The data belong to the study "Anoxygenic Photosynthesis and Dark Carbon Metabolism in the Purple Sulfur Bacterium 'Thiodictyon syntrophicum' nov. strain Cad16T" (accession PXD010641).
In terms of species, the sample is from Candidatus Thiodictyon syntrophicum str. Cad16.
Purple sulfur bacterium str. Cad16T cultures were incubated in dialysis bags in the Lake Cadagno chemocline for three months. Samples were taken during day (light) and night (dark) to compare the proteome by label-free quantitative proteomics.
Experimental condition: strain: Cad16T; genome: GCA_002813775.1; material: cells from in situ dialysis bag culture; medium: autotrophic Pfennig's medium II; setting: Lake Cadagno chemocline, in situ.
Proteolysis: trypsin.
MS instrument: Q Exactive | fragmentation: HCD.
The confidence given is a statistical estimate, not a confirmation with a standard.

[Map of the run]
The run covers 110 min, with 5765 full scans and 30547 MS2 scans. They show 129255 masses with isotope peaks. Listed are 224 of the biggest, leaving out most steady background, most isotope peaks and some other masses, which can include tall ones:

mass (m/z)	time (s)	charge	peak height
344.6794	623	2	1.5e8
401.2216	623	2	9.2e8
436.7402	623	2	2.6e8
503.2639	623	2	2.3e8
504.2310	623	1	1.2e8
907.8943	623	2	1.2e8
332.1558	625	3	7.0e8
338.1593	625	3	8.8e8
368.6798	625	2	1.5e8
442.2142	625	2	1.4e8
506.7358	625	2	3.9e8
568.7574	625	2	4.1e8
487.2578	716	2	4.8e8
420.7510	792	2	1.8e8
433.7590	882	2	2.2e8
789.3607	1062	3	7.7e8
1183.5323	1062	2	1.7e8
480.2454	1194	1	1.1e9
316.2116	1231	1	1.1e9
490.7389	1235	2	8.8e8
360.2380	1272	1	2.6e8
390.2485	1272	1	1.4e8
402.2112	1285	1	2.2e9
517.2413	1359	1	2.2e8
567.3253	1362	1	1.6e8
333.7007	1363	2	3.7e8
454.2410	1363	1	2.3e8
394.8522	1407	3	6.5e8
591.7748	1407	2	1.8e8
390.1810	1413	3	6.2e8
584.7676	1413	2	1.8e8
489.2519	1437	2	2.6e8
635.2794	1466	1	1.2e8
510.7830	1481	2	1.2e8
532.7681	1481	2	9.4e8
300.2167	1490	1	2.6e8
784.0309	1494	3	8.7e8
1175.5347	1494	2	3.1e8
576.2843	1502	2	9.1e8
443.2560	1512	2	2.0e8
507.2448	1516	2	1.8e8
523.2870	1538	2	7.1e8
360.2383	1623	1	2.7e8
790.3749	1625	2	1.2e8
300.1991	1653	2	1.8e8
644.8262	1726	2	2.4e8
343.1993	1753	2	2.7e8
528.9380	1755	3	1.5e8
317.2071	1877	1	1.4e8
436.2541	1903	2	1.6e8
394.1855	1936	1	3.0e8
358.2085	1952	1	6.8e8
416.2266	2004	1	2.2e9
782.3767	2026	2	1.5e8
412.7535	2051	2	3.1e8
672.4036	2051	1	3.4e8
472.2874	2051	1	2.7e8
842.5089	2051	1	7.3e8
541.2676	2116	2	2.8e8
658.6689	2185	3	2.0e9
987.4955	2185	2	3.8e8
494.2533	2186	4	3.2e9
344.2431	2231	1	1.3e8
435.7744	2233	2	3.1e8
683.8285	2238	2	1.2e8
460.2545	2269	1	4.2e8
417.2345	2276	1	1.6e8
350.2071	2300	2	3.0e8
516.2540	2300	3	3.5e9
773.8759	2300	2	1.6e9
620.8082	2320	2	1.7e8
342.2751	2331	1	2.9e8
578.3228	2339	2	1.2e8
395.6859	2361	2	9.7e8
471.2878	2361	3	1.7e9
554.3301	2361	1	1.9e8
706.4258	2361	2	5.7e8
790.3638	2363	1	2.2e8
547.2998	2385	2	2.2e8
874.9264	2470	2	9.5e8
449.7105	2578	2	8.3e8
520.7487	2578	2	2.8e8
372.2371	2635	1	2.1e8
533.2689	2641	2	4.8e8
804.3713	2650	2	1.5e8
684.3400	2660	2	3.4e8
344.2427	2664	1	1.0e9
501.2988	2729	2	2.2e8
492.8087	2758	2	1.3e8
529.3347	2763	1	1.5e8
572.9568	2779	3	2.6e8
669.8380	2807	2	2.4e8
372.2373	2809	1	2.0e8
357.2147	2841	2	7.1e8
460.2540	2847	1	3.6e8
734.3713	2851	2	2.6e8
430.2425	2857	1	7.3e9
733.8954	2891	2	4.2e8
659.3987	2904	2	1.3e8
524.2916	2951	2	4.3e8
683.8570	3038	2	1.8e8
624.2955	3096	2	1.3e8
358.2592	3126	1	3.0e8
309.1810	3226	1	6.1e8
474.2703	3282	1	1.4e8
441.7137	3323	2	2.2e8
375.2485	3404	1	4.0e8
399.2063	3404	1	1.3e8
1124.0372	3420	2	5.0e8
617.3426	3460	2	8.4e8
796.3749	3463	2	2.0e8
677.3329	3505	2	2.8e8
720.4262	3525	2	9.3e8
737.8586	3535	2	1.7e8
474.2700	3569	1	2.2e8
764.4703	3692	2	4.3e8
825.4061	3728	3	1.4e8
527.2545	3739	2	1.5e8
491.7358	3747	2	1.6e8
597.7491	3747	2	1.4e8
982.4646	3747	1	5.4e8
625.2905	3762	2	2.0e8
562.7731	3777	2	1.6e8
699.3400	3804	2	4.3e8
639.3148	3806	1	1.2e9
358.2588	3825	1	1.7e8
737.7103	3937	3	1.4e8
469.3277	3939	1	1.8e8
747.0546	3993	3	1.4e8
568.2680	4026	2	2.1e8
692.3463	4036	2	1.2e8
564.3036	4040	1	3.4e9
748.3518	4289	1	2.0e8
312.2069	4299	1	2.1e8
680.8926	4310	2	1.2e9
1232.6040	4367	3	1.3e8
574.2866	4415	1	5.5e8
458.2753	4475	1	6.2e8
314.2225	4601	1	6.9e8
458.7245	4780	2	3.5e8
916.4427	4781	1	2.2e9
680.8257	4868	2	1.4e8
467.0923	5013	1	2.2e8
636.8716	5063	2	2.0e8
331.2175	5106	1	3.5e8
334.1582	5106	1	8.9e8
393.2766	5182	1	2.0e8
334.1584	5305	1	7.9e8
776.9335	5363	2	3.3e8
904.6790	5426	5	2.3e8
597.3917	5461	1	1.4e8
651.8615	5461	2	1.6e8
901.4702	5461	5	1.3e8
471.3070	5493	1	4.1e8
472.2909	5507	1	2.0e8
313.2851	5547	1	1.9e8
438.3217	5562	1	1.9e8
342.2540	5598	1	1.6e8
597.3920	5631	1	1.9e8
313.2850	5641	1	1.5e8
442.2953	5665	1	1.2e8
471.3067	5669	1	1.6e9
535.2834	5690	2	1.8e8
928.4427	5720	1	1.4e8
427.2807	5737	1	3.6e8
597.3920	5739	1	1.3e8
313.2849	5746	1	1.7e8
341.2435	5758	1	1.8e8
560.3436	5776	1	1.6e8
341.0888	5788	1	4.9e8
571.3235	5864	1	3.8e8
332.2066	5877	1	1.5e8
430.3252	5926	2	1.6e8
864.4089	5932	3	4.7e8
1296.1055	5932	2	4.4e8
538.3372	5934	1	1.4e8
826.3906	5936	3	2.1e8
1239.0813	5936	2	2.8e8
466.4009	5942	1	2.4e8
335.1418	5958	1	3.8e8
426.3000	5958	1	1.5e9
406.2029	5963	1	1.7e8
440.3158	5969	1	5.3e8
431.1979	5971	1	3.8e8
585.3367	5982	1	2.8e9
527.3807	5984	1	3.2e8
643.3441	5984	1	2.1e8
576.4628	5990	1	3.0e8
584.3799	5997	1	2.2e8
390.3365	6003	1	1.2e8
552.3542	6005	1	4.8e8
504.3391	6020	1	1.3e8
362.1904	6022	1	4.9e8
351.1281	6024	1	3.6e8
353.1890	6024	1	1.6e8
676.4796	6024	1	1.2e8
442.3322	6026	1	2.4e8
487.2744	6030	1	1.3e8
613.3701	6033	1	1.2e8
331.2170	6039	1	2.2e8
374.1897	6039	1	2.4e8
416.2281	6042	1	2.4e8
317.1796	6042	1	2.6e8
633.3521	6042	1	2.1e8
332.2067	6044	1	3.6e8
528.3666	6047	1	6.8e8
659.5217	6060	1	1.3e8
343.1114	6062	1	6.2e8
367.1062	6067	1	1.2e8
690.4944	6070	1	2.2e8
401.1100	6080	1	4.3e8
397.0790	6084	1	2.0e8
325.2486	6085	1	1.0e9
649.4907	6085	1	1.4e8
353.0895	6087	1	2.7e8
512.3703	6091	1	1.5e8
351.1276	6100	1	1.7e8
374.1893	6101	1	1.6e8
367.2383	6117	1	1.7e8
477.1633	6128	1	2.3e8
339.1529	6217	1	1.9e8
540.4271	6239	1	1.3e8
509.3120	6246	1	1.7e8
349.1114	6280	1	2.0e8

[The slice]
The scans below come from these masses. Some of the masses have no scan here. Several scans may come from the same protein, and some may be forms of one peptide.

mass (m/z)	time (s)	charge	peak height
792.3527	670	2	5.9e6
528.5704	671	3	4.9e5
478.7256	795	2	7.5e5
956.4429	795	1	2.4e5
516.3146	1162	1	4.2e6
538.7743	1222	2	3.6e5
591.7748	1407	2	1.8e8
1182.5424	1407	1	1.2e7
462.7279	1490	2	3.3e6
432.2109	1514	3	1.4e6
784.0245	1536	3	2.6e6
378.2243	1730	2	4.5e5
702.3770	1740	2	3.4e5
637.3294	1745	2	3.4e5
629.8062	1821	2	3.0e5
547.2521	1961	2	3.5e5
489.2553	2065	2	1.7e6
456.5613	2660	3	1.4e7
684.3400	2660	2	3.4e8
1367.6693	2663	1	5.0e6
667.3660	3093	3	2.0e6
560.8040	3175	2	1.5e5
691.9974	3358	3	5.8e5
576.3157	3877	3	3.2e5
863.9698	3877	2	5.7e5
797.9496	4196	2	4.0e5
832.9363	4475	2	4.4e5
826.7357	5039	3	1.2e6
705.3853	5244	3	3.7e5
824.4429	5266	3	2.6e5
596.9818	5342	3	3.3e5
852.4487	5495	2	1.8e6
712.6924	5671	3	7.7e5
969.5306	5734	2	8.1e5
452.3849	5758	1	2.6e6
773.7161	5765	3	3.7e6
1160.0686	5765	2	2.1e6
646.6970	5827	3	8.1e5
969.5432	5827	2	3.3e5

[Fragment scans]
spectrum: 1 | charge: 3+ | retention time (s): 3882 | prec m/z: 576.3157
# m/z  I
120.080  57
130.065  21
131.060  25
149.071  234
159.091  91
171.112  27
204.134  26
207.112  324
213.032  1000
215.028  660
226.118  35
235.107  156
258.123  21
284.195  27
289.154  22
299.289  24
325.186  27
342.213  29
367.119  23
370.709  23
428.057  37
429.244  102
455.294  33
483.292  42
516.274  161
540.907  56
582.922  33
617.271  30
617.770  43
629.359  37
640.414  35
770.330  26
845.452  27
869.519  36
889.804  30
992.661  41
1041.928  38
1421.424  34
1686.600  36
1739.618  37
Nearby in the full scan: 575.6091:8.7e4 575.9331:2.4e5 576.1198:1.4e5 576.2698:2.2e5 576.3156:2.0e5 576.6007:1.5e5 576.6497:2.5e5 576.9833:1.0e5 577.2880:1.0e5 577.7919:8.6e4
Assignments: 204.134 y2 +GK, 429.244 y4 +PQ, 516.274 y5 +S, 629.359 y6 +I, 483.292 b6, 455.294 a6
Possible sequences: {"AGAGLIISEASQISPQGK": "90%"}
Source protein: Alkene reductase (THSYN_16485, A0A2K8U9W8, Candidatus Thiodictyon)

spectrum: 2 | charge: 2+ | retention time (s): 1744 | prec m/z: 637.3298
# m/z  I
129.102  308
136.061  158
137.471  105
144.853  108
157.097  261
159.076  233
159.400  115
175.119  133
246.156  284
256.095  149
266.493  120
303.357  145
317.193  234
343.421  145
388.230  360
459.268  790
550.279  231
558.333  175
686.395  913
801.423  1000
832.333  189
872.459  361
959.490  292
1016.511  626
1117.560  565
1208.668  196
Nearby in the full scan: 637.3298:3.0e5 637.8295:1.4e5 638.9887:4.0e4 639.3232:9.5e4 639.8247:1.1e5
Assignments: 175.119 y1 +R, 246.156 y2 +A, 317.193 y3 +A, 388.230 y4 +A, 459.268 y5 +A, 558.333 y6 +V, 686.395 y7 +Q, 801.423 y8 +D, 872.459 y9 +A, 959.490 y10 +S, 1016.511 y11 +G, 1117.560 y12 +T, 157.097 b2 +GV, 550.279 y12-H2O 2+, 129.102 a2, 159.076 internal-TG
Possible sequences: {"GVTGSADQVAAAAR": "99%"}
Source protein: SCO family protein (THSYN_17810, A0A2K8UAQ4, Candidatus Thiodictyon)

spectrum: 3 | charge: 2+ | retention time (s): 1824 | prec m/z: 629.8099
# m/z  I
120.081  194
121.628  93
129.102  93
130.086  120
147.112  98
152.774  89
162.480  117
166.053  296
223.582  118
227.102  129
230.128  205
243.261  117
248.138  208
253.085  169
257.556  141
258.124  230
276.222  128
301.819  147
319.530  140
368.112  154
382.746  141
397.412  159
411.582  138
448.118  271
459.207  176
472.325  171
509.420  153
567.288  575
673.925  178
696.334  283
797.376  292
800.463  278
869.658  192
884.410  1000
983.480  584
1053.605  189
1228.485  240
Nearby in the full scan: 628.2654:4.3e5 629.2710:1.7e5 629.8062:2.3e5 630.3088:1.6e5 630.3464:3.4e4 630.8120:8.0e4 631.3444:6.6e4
Assignments: 567.288 y4, 696.334 y5 +E, 797.376 y6 +T, 884.410 y7 +S, 983.480 y8 +V, 258.124 b2-H2O, 248.138 a2, 120.081 imm F
Possible sequences: {"QFVSTEQTYR": "95%"}
Source protein: SpoVR family protein (THSYN_07035, A0A2K8U598, Candidatus Thiodictyon)

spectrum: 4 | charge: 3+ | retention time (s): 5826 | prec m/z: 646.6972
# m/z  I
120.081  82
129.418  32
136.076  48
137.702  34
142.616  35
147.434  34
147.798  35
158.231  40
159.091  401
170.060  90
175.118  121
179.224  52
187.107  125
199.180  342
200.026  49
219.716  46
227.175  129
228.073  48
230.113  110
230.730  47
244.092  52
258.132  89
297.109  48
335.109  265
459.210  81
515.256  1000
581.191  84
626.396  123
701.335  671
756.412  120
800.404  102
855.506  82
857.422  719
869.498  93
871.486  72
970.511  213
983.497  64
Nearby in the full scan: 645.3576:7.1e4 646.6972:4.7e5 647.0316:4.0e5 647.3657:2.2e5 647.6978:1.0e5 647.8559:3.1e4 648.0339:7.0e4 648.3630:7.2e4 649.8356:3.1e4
Assignments: 175.118 y1 +R, 515.256 y4 +PQD, 258.132 y4 2+, 701.335 y5 +W, 800.404 y6 +V, 857.422 y7 +G, 970.511 y8 +L, 227.175 b2 +LL, 869.498 b8, 199.180 a2, 244.092 internal-QD, 459.210 internal-EVTE, 159.091 imm W
Possible sequences: {"LLLEVTEAVLGVWPQDR": "99%"}
Source protein: Alkene reductase (THSYN_16485, A0A2K8U9W8, Candidatus Thiodictyon)

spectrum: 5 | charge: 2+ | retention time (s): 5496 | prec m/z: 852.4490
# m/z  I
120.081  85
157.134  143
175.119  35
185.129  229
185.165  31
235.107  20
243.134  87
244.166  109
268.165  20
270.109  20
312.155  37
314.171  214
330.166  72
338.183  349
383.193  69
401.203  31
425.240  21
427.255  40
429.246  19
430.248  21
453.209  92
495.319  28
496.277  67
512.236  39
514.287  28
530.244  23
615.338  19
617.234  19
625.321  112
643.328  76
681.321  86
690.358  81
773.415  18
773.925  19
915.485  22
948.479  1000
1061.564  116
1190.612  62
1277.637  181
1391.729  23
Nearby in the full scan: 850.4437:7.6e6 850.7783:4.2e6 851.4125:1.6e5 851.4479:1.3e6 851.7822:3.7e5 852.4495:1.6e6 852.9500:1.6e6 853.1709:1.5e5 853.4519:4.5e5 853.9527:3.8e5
Assignments: 175.119 y1 +R, 338.183 y2 +Y, 453.209 y3 +D, 681.321 y5 +ID, 948.479 y8 +PGI, 1061.564 y9 +L, 1190.612 y10 +E, 1277.637 y11 +S, 185.129 b2 +AL, 314.171 b3 +E, 427.255 b4 +L, 514.287 b5 +S, 643.328 b6 +E, 496.277 b5-H2O, 625.321 b6-H2O, 157.134 a2, 615.338 a6, 243.134 internal-LE, 268.165 internal-LPG, 312.155 internal-ELS-H2O, 330.166 internal-ELS
Possible sequences: {"ALELSELPGIIDDYR": "99%"}
Source protein: Alkene reductase (THSYN_16485, A0A2K8U9W8, Candidatus Thiodictyon)

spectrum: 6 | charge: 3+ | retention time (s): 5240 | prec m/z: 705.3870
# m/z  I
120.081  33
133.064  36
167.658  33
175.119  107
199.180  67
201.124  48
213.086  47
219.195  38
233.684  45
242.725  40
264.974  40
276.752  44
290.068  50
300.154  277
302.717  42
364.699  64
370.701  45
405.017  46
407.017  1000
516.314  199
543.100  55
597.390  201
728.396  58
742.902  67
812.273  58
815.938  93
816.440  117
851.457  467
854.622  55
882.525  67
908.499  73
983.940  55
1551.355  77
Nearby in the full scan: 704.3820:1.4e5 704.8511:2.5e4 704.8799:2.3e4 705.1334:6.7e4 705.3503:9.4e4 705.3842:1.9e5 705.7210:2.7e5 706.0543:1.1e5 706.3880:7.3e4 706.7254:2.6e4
Assignments: 175.119 y1 +R, 516.314 y4 +LVE, 728.396 y6 +PD, 364.699 y6 2+, 815.938 y14 2+, 851.457 y15 2+ +A, 300.154 b3 +ADL, 120.081 imm F, 816.440 y14 2+ isotope
Possible sequences: {"ADLIAFGRPFLANPDLVER": "45%", "ADLIAFGRPFIANPDLVER": "45%"}
The sequence fits with Ile and with Leu.
Source protein: Alkene reductase (THSYN_16485, A0A2K8U9W8, Candidatus Thiodictyon)

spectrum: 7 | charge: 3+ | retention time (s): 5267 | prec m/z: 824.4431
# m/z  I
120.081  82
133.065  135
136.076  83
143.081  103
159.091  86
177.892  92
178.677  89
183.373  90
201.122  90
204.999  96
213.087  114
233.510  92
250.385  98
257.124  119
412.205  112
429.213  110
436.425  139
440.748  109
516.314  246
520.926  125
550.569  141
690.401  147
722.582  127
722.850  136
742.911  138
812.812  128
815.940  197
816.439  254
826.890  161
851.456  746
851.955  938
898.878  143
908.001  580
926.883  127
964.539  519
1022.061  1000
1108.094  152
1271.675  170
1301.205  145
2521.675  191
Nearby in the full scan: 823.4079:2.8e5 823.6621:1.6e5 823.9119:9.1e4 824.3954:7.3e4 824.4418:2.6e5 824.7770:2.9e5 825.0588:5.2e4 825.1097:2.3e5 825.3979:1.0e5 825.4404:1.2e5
Assignments: 516.314 y4, 815.940 y14 2+, 851.456 y15 2+ +A, 908.001 y16 2+ +I, 964.539 y17 2+ +L, 1022.061 y18 2+ +D, 1108.094 y20 2+ +TA, 143.081 b2 +AA, 257.124 b3 +N, 429.213 b5 +TA, 213.087 internal-PD, 120.081 imm F, 816.439 y14 2+ isotope, 851.955 y15 2+ isotope
Possible sequences: {"AANTADLIAFGRPFIANPDLVER": "90%"}
Source protein: Alkene reductase (THSYN_16485, A0A2K8U9W8, Candidatus Thiodictyon)

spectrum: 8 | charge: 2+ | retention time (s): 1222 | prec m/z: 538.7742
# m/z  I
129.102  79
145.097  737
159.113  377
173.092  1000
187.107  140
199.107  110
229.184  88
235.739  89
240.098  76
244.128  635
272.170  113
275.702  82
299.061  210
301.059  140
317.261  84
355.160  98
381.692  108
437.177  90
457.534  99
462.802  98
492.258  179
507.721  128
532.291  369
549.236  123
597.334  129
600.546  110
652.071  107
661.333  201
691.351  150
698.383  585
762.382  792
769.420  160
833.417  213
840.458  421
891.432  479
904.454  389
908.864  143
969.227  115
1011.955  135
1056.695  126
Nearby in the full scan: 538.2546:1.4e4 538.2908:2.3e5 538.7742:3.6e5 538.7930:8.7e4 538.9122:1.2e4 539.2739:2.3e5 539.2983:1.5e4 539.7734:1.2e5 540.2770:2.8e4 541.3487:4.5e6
Assignments: 272.170 y2 +PR, 532.291 y4 +IM[Oxidation], 661.333 y5 +E, 762.382 y6 +T, 381.692 y6 2+, 833.417 y7 +A, 904.454 y8 +A, 173.092 b2 +TA, 244.128 b3 +A, 597.334 y5-CH4SO, 698.383 y6-CH4SO, 769.420 y7-CH4SO, 840.458 y8-CH4SO, 145.097 a2
Possible sequences: {"TAAATEIM[Oxidation]PR": "99%"}
Source protein: Inositol monophosphatase (THSYN_11190, A0A2K8UGU3, Candidatus Thiodictyon)

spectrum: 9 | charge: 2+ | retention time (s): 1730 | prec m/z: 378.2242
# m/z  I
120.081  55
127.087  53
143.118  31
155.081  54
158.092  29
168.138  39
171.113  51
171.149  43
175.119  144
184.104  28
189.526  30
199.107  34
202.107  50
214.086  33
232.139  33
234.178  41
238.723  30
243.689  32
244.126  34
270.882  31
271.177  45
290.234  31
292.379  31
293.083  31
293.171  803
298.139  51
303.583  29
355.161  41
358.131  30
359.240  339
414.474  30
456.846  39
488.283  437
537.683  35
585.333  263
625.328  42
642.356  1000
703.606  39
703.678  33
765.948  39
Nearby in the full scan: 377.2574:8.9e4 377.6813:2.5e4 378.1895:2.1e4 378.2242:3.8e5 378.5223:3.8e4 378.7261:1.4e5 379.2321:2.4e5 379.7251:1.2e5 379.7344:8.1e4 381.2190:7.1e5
Assignments: 175.119 y1 +R, 359.240 y3 +AL, 488.283 y4 +E, 585.333 y5 +P, 293.171 y5 2+, 642.356 y6 +G, 171.113 b2 +IG, 158.092 y1-NH3, 271.177 y2-NH3, 625.328 y6-NH3, 143.118 a2, 127.087 internal-GP-CO, 155.081 internal-GP, 298.139 internal-PEA, 355.161 internal-GPEA
Possible sequences: {"IGPEALR": "99%"}
Source protein: Uncharacterized protein (THSYN_14555, A0A2K8U904, Candidatus Thiodictyon)

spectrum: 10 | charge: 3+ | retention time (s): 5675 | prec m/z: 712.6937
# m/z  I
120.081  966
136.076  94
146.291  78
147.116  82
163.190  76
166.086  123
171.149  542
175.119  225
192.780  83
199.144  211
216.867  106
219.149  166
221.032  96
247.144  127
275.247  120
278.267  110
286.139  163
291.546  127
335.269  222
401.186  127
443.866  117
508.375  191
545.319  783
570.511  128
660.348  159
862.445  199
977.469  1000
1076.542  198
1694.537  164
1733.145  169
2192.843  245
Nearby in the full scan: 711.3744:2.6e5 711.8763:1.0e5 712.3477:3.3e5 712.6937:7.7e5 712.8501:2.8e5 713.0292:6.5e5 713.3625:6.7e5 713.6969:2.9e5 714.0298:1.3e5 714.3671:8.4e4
Assignments: 175.119 y1 +R, 545.319 y4 +AWI, 660.348 y5 +D, 862.445 y7 +TT, 977.469 y8 +D, 1076.542 y9 +V, 199.144 b2 +VV, 171.149 a2, 219.149 internal-FV-CO, 247.144 internal-FV, 120.081 imm F
Possible sequences: {"VVTNADLEAFVDTTDAWIR": "90%"}
Source protein: Beta-ketoacyl-[acyl-carrier-protein] synthase III (fabH, A0A2K8U9P6, Candidatus Thiodictyon)

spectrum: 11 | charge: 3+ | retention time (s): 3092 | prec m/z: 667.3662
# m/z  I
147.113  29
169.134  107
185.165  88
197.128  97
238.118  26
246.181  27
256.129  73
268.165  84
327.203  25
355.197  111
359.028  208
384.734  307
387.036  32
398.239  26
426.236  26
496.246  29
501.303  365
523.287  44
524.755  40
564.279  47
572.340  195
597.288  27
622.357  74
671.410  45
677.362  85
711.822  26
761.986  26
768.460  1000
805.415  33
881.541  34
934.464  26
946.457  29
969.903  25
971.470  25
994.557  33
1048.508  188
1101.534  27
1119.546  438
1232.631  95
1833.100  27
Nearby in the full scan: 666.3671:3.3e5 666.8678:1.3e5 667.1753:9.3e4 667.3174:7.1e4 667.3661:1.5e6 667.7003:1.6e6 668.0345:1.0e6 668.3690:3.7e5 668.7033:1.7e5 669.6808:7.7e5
Assignments: 147.113 y1 +K, 246.181 y2 +V, 501.303 y5 +PSA, 572.340 y6 +A, 671.410 y7 +V, 768.460 y8 +P, 384.734 y8 2+, 881.541 y9 +L, 564.279 b5, 677.362 b6 +L, 805.415 b7 +Q, 934.464 b8 +E, 496.246 b9 2+ +G, 1048.508 b10 +G, 524.755 b10 2+, 1119.546 b11 +A, 1232.631 b12 +L, 327.203 y7-H2O 2+, 1101.534 b11-H2O, 169.134 internal-PV-CO, 197.128 internal-PV, 238.118 internal-APS-H2O, 256.129 internal-APS, 268.165 internal-PVA, 355.197 internal-VAPS, 523.287 internal-PVAPSA, 597.288 internal-PELQE
Possible sequences: {"ISHPELQEGGALPVAPSAVK": "99%"}
Source protein: Alkene reductase (THSYN_16485, A0A2K8U9W8, Candidatus Thiodictyon)

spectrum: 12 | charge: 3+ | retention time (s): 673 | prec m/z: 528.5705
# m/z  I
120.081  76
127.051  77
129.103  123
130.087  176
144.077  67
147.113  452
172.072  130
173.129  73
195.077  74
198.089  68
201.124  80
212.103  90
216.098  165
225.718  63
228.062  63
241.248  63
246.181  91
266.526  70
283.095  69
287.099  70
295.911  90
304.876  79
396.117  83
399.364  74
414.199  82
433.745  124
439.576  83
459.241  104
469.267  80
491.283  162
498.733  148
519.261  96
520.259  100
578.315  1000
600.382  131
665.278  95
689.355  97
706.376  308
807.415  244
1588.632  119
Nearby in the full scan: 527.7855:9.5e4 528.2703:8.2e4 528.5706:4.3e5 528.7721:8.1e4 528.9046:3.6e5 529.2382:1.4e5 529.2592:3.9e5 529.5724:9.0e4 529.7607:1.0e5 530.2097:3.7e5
Assignments: 147.113 y1 +K, 246.181 y2 +V, 491.283 y5 +GST, 578.315 y6 +S, 706.376 y7 +Q, 807.415 y8 +T, 172.072 b2 +NG, 287.099 b3 +D, 129.103 y1-H2O, 130.087 y1-NH3, 459.241 y9-H2O 2+, 144.077 a2, 173.129 internal-TV-CO, 198.089 internal-SQ-H2O, 201.124 internal-TV, 216.098 internal-SQ
Possible sequences: {"NGDGSMSQTQSGSTVK": "99%"}
Source protein: Protease 1 (P15636, Achromobacter lyticus), a common contaminant

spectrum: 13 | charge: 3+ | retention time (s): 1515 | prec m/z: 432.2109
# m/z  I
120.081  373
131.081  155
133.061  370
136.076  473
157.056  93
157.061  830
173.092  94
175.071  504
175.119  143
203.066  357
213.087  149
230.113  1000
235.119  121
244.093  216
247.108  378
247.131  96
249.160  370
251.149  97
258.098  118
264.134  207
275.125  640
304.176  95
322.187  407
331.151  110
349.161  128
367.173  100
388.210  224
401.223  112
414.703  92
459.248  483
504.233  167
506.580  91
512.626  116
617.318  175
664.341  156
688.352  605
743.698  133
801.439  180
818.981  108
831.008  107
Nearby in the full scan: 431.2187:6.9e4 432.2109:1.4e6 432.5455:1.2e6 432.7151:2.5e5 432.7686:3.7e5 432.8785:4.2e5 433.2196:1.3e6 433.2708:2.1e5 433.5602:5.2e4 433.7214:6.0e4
Assignments: none made
Possible sequences: no peptide assigned

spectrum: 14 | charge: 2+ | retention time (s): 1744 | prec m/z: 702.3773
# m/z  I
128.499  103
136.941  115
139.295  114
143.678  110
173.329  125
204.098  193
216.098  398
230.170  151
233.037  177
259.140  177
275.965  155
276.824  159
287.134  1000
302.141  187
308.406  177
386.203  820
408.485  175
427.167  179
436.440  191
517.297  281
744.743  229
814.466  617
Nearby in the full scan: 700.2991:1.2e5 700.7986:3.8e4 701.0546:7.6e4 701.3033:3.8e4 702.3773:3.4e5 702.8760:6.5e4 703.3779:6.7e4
Assignments: none made
Possible sequences: not identified

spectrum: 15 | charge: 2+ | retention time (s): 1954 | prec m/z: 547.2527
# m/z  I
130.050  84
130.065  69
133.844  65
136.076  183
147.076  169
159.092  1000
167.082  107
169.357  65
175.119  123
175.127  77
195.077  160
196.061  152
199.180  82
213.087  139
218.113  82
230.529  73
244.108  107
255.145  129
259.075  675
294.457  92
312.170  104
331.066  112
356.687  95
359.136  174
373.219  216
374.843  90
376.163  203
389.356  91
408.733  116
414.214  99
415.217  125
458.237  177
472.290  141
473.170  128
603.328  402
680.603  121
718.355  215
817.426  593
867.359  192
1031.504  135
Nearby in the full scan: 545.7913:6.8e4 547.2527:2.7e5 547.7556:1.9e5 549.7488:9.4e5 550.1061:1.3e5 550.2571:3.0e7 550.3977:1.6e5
Assignments: 175.119 y1 +R, 373.219 y3 +TP, 472.290 y4 +V, 603.328 y5 +M, 718.355 y6 +D, 817.426 y7 +V, 255.145 y2-NH3, 213.087 b2-CH4SO, 259.075 b2-H2O, 473.170 b4-H2O
Possible sequences: {"EM[Oxidation]VDMVTPR": "99%"}
Source protein: Alkene reductase (THSYN_16485, A0A2K8U9W8, Candidatus Thiodictyon)

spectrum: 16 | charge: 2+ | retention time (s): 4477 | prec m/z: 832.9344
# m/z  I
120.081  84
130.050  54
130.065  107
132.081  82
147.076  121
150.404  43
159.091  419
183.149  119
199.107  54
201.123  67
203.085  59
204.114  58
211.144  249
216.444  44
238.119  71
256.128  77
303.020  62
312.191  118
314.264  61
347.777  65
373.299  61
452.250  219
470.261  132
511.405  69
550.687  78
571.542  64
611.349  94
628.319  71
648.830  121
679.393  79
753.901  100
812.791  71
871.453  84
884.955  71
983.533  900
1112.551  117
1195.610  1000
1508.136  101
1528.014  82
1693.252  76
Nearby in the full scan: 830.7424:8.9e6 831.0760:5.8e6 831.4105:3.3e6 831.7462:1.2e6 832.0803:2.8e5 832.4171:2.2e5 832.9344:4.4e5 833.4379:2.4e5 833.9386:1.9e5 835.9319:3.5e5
Assignments: 611.349 y5, 983.533 y9, 1195.610 y11 +PD, 648.830 y12 2+ +T, 753.901 y14 2+ +PL, 256.128 b3 +GTP, 470.261 b5 +LT, 238.119 b3-H2O, 452.250 b5-H2O, 183.149 internal-PL-CO, 199.107 internal-TP, 211.144 internal-PL, 312.191 internal-TPL, 120.081 imm F
Possible sequences: {"GTPLTPDPAGFPEPLR": "90%"}
Source protein: AMMECR1 domain-containing protein (THSYN_00205, A0A2K8U1Y0, Candidatus Thiodictyon)

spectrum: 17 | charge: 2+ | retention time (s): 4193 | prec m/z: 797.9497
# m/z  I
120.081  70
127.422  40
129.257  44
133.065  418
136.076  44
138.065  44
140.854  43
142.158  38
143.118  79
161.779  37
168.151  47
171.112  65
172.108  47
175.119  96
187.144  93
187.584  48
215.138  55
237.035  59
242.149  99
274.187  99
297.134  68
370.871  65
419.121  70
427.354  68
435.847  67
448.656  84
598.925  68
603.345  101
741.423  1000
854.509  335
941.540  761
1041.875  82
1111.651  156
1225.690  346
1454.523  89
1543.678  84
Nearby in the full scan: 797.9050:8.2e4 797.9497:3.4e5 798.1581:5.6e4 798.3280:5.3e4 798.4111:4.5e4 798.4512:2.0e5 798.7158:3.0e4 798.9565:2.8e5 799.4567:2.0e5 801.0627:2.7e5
Assignments: 175.119 y1 +R, 274.187 y2 +V, 741.423 y7, 854.509 y8 +L, 941.540 y9 +S, 1111.651 y11 +GL, 1225.690 y12 +N, 171.112 b2 +GL, 242.149 b3 +A, 143.118 a2
Possible sequences: {"GLAQNGLSLPAAVEVR": "99%"}
Source protein: Alpha/beta hydrolase (THSYN_01700, A0A2K8U2I9, Candidatus Thiodictyon)

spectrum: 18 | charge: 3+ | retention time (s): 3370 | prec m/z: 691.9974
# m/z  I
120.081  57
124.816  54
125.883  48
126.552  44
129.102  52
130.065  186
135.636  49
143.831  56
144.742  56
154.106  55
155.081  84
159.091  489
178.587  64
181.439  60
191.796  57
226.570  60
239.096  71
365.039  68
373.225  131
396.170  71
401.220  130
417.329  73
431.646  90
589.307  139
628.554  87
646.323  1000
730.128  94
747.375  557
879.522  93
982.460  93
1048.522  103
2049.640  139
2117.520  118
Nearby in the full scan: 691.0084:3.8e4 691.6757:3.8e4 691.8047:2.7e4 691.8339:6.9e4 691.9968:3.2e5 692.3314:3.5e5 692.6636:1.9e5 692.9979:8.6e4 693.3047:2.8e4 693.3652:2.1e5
Assignments: 589.307 y7, 646.323 y8 +G, 747.375 y9 +T, 120.081 imm F, 159.091 imm W
Possible sequences: {"SDQYGRVFTSWTGGGAAASR": "60%"}
Source protein: Protease 1 (P15636, Achromobacter lyticus), a common contaminant, if the peptide is right

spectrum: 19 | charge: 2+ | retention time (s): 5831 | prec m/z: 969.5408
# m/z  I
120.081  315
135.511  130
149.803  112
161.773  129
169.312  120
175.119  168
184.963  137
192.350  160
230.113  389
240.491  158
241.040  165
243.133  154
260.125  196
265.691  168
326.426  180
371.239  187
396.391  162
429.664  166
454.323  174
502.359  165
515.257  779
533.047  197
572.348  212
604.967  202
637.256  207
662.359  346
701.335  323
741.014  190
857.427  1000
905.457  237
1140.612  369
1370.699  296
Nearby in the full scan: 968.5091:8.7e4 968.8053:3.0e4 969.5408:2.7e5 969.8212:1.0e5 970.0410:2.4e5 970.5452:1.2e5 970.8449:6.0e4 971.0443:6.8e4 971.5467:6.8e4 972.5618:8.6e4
The same neutral mass as scan 4, in a different charge state and at about the same time. Recurring here: scan 4's y1, y4, y5 and y7.
Assignments: 175.119 y1 +R, 515.257 y4 +PQD, 701.335 y5 +W, 857.427 y7 +GV, 1140.612 y10 +AVL, 1370.699 y12 +TE
Possible sequences: {"LLLEVTEAVLGVWPQDR": "90%"}
Source protein: Alkene reductase (THSYN_16485, A0A2K8U9W8, Candidatus Thiodictyon)

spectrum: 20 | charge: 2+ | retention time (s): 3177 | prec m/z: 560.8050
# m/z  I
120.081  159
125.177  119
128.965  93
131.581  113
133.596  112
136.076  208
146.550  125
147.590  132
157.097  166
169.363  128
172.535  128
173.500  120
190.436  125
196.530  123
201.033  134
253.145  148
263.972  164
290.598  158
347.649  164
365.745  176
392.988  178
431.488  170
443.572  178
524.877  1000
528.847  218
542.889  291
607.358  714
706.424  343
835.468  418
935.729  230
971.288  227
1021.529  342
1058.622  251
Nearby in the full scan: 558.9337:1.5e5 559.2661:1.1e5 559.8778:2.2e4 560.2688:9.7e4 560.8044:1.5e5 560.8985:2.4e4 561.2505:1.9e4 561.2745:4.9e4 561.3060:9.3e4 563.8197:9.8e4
Assignments: 607.358 y5, 706.424 y6 +V, 835.468 y7 +E, 1021.529 y9 +GE, 157.097 b2 +VG, 136.076 imm Y
Possible sequences: {"VGEEVYGVLR": "99%"}
Source protein: O-succinylhomoserine sulfhydrylase (metZ, A0A2K8U740, Candidatus Thiodictyon)

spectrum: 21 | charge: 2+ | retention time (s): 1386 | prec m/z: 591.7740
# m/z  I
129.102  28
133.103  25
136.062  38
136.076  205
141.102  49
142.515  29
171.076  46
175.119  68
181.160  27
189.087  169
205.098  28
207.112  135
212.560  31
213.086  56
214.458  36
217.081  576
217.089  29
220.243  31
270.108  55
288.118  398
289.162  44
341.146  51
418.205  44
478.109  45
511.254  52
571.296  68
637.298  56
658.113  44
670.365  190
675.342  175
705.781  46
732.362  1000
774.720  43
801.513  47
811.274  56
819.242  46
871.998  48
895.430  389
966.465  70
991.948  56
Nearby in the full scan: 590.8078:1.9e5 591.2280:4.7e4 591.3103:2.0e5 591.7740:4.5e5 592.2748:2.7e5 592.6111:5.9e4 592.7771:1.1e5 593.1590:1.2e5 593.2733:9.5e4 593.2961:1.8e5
Assignments: 175.119 y1 +R, 289.162 y2 +N, 418.205 y3 +E, 675.342 y6 +GSI, 732.362 y7 +G, 895.430 y8 +Y, 966.465 y9 +A, 217.081 b2 +TD, 288.118 b3 +A, 270.108 b3-H2O, 189.087 a2, 136.076 imm Y
Possible sequences: {"TDAYGGSIENR": "99%"}
Source protein: Alkene reductase (THSYN_16485, A0A2K8U9W8, Candidatus Thiodictyon)
Probable co-eluting peptide: APDGAVVAGGPNR, charge 2, m/z 590.81; its peaks: 341.146 b4, 511.254 b6, 571.296 y6, 670.365 y7

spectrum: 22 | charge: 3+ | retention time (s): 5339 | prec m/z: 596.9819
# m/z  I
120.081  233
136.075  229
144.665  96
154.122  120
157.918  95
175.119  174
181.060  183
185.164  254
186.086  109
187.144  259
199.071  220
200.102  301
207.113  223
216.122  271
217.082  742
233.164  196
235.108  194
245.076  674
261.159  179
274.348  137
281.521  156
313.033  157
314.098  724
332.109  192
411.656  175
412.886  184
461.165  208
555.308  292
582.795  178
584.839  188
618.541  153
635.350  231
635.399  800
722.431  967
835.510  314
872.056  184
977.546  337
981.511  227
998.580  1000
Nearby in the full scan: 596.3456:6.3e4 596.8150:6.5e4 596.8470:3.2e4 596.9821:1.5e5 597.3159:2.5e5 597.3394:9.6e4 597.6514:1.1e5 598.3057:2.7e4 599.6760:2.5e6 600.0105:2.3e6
Assignments: 175.119 y1 +R, 635.399 y5, 722.431 y6 +S, 835.510 y7 +L, 998.580 y8 +Y, 245.076 b2 +DE, 332.109 b3 +S, 555.308 y9-NH3 2+, 314.098 b3-H2O, 461.165 b4-H2O, 217.082 a2, 200.102 internal-AQ, 207.113 internal-SF-CO, 233.164 internal-FI-CO, 235.108 internal-SF, 261.159 internal-FI, 120.081 imm F, 136.075 imm Y
Possible sequences: {"DESFIAQYLSPHLIR": "99%"}
Source protein: SpoVR family protein (THSYN_07035, A0A2K8U598, Candidatus Thiodictyon)

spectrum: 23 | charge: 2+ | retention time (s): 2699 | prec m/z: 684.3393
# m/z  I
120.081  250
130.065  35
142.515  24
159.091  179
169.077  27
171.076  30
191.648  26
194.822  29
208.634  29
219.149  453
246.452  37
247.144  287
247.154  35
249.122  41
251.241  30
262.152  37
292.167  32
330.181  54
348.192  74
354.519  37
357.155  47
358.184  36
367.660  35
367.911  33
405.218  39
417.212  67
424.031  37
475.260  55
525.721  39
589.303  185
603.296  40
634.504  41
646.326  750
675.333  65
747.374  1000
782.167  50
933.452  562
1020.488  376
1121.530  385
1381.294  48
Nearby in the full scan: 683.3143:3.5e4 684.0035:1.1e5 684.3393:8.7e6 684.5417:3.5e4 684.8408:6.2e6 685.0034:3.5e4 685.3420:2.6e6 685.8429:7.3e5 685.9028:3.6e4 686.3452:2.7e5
Assignments: 262.152 y2 +SR, 475.260 y5 +AAA, 589.303 y7 +GG, 646.326 y8 +G, 747.374 y9 +T, 933.452 y10 +W, 1020.488 y11 +S, 1121.530 y12 +T, 247.144 b2 +VF, 348.192 b3 +T, 330.181 b3-H2O, 417.212 b4-H2O, 603.296 b5-H2O, 219.149 a2, 675.333 p-H2O 2+, 249.122 internal-FT, 120.081 imm F, 159.091 imm W
Possible sequences: {"VFTSWTGGGAAASR": "99%"}
Source protein: Protease 1 (P15636, Achromobacter lyticus), a common contaminant

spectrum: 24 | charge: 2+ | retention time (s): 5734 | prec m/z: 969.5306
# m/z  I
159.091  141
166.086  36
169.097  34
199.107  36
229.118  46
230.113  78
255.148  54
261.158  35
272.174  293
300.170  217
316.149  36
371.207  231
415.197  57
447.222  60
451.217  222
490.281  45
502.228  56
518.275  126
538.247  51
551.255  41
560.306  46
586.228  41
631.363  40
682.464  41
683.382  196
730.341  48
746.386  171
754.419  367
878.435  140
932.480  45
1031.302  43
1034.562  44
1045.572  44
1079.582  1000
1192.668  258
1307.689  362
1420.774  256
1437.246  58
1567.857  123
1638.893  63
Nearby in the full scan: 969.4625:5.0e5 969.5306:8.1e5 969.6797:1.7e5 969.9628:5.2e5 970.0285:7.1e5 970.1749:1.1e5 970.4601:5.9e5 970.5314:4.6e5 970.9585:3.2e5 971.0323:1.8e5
Assignments: 683.382 y7, 754.419 y8 +A, 1079.582 y11 +PLD, 1192.668 y12 +L, 1307.689 y13 +D, 1420.774 y14 +I, 1567.857 y15 +F, 1638.893 y16 +A, 300.170 b2 +WL, 371.207 b3 +A, 518.275 b4 +F, 631.363 b5 +I, 746.386 b6 +D, 272.174 a2, 490.281 a4, 169.097 internal-AP, 229.118 internal-ID, 261.158 internal-FI, 447.222 internal-AFID, 159.091 imm W
Possible sequences: {"WLAFIDLPLDAPGTGPVR": "85%"}
Source protein: Inositol monophosphatase (THSYN_11190, A0A2K8UGU3, Candidatus Thiodictyon)

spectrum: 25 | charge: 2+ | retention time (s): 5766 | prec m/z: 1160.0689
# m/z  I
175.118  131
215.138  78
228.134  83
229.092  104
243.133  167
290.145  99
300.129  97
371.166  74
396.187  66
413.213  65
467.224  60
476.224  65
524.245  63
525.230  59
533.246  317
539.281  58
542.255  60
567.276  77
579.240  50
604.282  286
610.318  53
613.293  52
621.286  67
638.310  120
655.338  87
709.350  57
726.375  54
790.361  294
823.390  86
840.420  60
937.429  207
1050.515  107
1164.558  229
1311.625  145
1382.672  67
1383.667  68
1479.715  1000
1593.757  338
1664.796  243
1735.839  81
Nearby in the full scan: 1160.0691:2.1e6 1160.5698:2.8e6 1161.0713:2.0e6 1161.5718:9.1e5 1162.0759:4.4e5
Assignments: 175.118 y1 +R, 290.145 y2 +D, 476.224 y3 +W, 533.246 y4 +G, 604.282 y5 +A, 790.361 y6 +W, 937.429 y7 +F, 1050.515 y8 +L, 1164.558 y9 +N, 1311.625 y10 +F, 1382.672 y11 +A, 1479.715 y12 +P, 1593.757 y13 +N, 1664.796 y14 +A, 1735.839 y15 +A, 243.133 b2 +LE, 655.338 b6, 726.375 b7 +A, 840.420 b8 +N, 567.276 b5-NH3, 638.310 b6-NH3, 709.350 b7-NH3, 823.390 b8-NH3, 215.138 a2, 228.134 internal-LN, 229.092 internal-NN, 300.129 internal-NNA, 371.166 internal-NNAA, 413.213 internal-LNNA, 1383.667 y11 isotope
Possible sequences: {"LELNNAANPAFNLFWAGWDR": "99%"}
Source protein: Protease 1 (P15636, Achromobacter lyticus), a common contaminant

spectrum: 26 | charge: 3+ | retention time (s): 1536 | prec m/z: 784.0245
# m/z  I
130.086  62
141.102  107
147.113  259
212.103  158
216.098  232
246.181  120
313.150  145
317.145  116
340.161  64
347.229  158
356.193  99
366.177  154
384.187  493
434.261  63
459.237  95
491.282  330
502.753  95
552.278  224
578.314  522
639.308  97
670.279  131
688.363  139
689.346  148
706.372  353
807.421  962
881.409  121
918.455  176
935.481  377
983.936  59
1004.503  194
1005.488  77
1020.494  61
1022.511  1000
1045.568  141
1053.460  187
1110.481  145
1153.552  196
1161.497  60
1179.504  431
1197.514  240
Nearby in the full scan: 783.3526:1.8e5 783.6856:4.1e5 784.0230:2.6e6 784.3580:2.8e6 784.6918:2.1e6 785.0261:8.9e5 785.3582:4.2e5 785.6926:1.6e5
Against scan 12, the neutral mass is about 766.36 Da heavier. Shared peaks include that scan's y1, y2, y5, y6, y7 and y8. Shifted by that mass: scan 12's b3 to 1053.460 (b12 here).
Assignments: 147.113 y1 +K, 246.181 y2 +V, 347.229 y3 +T, 434.261 y4 +S, 491.282 y5 +G, 578.314 y6 +S, 706.372 y7 +Q, 807.421 y8 +T, 935.481 y9 +Q, 1022.511 y10 +S, 1153.552 y11 +M, 983.936 y21 2+, 384.187 b4, 552.278 b6 +PA, 639.308 b7 +S, 881.409 b10 +GAN, 1053.460 b12 +GD, 1110.481 b13 +G, 1197.514 b14 +S, 130.086 y1-NH3, 688.363 y7-H2O, 689.346 y7-NH3, 918.455 y9-NH3, 459.237 y9-H2O 2+, 1004.503 y10-H2O, 1005.488 y10-NH3, 502.753 y10-H2O 2+, 366.177 b4-H2O, 1179.504 b14-H2O, 141.102 a2, 356.193 a4, 212.103 internal-PN, 216.098 internal-NT, 313.150 internal-PNT, 317.145 internal-SQT
Possible sequences: {"APNTPASGANGDGSMSQTQSGSTVK": "99%"}
Source protein: Protease 1 (P15636, Achromobacter lyticus), a common contaminant

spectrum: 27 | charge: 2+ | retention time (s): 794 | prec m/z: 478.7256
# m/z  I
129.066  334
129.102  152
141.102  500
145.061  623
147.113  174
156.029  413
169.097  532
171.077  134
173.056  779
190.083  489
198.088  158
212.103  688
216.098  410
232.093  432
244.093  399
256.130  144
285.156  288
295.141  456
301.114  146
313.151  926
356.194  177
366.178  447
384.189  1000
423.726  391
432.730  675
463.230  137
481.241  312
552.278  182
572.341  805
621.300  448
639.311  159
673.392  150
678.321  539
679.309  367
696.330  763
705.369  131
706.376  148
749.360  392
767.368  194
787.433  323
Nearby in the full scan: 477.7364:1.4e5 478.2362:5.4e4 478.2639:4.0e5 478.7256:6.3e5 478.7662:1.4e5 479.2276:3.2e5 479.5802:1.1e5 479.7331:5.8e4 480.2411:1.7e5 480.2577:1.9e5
Against scan 26, this peptide measures about 1393.62 Da lighter. Shared peaks include scan 26's b4, b6 and b7.
Assignments: 190.083 y2 +NG, 169.097 b2 +AP, 384.189 b4 +NT, 481.241 b5 +P, 552.278 b6 +A, 639.311 b7 +S, 696.330 b8 +G, 767.368 b9 +A, 173.056 y2-NH3, 244.093 y3-NH3, 301.114 y4-NH3, 366.178 b4-H2O, 463.230 b5-H2O, 621.300 b7-H2O, 678.321 b8-H2O, 679.309 b8-NH3, 749.360 b9-H2O, 141.102 a2, 356.194 a4, 129.066 internal-GA, 145.061 internal-SG, 198.088 internal-NT-H2O, 212.103 internal-PN, 216.098 internal-NT, 256.130 internal-PAS, 295.141 internal-PNT-H2O, 313.151 internal-PNT
Possible sequences: {"APNTPASGANG": "98%"}
Source protein: Protease 1 (P15636, Achromobacter lyticus), a common contaminant

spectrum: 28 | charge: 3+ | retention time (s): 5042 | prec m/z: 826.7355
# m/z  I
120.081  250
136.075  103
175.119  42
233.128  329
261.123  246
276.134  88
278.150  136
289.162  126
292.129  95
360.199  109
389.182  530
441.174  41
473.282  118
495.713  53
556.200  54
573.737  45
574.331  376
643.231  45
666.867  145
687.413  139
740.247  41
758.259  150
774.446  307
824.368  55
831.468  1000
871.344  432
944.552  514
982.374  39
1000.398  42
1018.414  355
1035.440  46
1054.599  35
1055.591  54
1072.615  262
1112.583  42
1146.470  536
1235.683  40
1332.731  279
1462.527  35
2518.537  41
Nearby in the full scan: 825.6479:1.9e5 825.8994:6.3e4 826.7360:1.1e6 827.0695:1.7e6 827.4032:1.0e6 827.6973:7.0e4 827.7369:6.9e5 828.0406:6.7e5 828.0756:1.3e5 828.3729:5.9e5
Assignments: 175.119 y1 +R, 289.162 y2 +N, 360.199 y3 +A, 473.282 y4 +L, 574.331 y5 +T, 687.413 y6 +L, 774.446 y7 +S, 831.468 y8 +G, 944.552 y9 +L, 1072.615 y10 +Q, 1235.683 y11 +Y, 1332.731 y12 +P, 666.867 y12 2+, 556.200 b5, 643.231 b6 +S, 758.259 b7 +D, 871.344 b8 +L, 1018.414 b9 +F, 1146.470 b10 +Q, 573.737 b10 2+, 824.368 b14 2+, 1054.599 y10-H2O, 1055.591 y10-NH3, 740.247 b7-H2O, 1000.398 b9-H2O, 233.128 internal-PY-CO, 261.123 internal-PY, 276.134 internal-FQ, 292.129 internal-YQ, 389.182 internal-QPY, 441.174 internal-DTHS, 120.081 imm F, 136.075 imm Y
Possible sequences: {"SDDTHSDLFQPYQLGSLTLANR": "99%"}
Source protein: Alkene reductase (THSYN_16485, A0A2K8U9W8, Candidatus Thiodictyon)

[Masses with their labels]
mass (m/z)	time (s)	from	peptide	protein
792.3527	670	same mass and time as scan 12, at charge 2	NGDGSMSQTQSGSTVK	Protease 1 (P15636) of Achromobacter lyticus, a contaminant
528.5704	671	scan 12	NGDGSMSQTQSGSTVK	Protease 1 (P15636) of Achromobacter lyticus, a contaminant
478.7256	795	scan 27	APNTPASGANG	Protease 1 (P15636) of Achromobacter lyticus, a contaminant
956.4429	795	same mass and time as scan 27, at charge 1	APNTPASGANG	Protease 1 (P15636) of Achromobacter lyticus, a contaminant
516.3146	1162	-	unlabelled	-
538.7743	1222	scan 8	TAAATEIM[Oxidation]PR	Inositol monophosphatase (A0A2K8UGU3)
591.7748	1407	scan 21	TDAYGGSIENR	Alkene reductase (A0A2K8U9W8)
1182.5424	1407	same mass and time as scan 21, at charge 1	TDAYGGSIENR	Alkene reductase (A0A2K8U9W8)
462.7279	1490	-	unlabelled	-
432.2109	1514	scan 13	unlabelled	-
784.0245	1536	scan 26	APNTPASGANGDGSMSQTQSGSTVK	Protease 1 (P15636) of Achromobacter lyticus, a contaminant
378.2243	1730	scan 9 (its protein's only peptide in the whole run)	IGPEALR	Uncharacterized protein (A0A2K8U904) (rests on one peptide)
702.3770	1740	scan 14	unlabelled	-
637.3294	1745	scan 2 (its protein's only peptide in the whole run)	GVTGSADQVAAAAR	SCO family protein (A0A2K8UAQ4) (rests on one peptide)
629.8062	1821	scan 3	QFVSTEQTYR	SpoVR family protein (A0A2K8U598)
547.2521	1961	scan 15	EM[Oxidation]VDMVTPR	Alkene reductase (A0A2K8U9W8)
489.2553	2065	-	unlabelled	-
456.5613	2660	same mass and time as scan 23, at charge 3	VFTSWTGGGAAASR	Protease 1 (P15636) of Achromobacter lyticus, a contaminant
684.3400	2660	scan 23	VFTSWTGGGAAASR	Protease 1 (P15636) of Achromobacter lyticus, a contaminant
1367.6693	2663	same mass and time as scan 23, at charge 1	VFTSWTGGGAAASR	Protease 1 (P15636) of Achromobacter lyticus, a contaminant
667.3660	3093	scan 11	ISHPELQEGGALPVAPSAVK	Alkene reductase (A0A2K8U9W8)
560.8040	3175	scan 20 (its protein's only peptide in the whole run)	VGEEVYGVLR	metZ (rests on one peptide)
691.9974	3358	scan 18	SDQYGRVFTSWTGGGAAASR (uncertain)	Protease 1 (P15636) of Achromobacter lyticus, a contaminant, if the peptide is right
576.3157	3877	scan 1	AGAGLIISEASQISPQGK	Alkene reductase (A0A2K8U9W8)
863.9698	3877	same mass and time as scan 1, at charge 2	AGAGLIISEASQISPQGK	Alkene reductase (A0A2K8U9W8)
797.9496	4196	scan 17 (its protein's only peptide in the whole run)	GLAQNGLSLPAAVEVR	Alpha/beta hydrolase (A0A2K8U2I9) (rests on one peptide)
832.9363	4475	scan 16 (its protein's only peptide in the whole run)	GTPLTPDPAGFPEPLR	AMMECR1 domain-containing protein (A0A2K8U1Y0) (rests on one peptide)
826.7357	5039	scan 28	SDDTHSDLFQPYQLGSLTLANR	Alkene reductase (A0A2K8U9W8)
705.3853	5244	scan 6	ADLIAFGRPFLANPDLVER (I or L uncertain)	Alkene reductase (A0A2K8U9W8)
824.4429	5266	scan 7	AANTADLIAFGRPFIANPDLVER	Alkene reductase (A0A2K8U9W8)
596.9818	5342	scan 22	DESFIAQYLSPHLIR	SpoVR family protein (A0A2K8U598)
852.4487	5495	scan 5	ALELSELPGIIDDYR	Alkene reductase (A0A2K8U9W8)
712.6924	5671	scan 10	VVTNADLEAFVDTTDAWIR	fabH
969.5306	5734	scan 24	WLAFIDLPLDAPGTGPVR	Inositol monophosphatase (A0A2K8UGU3)
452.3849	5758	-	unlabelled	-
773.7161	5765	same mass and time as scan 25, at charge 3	LELNNAANPAFNLFWAGWDR	Protease 1 (P15636) of Achromobacter lyticus, a contaminant
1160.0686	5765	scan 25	LELNNAANPAFNLFWAGWDR	Protease 1 (P15636) of Achromobacter lyticus, a contaminant
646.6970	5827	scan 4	LLLEVTEAVLGVWPQDR	Alkene reductase (A0A2K8U9W8)
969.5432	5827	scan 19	LLLEVTEAVLGVWPQDR	Alkene reductase (A0A2K8U9W8)

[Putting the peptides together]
- Scans 1, 4, 5, 6, 7, 11, 15, 19, 21 and 28: 9 peptides of Alkene reductase (THSYN_16485, A0A2K8U9W8, Candidatus Thiodictyon). These scans cover residues 2-23, 52-69, 110-129, 139-162, 198-208, 211-227 and 311-333 of its 366 residues.
- Scans 3 and 22: 2 peptides of SpoVR family protein (THSYN_07035, A0A2K8U598, Candidatus Thiodictyon). These scans cover residues 70-79 and 374-388 of its 496 residues.
- Scans 8 and 24: 2 peptides of Inositol monophosphatase (THSYN_11190, A0A2K8UGU3, Candidatus Thiodictyon). These scans cover residues 14-23 and 259-276 of its 276 residues.
- Scans 12, 23, 25, 26 and 27: 5 peptides of Protease 1 (P15636, Achromobacter lyticus), a common contaminant. These scans cover residues 287-311, 322-341 and 435-448 of its 653 residues. Scan 18 may belong here too.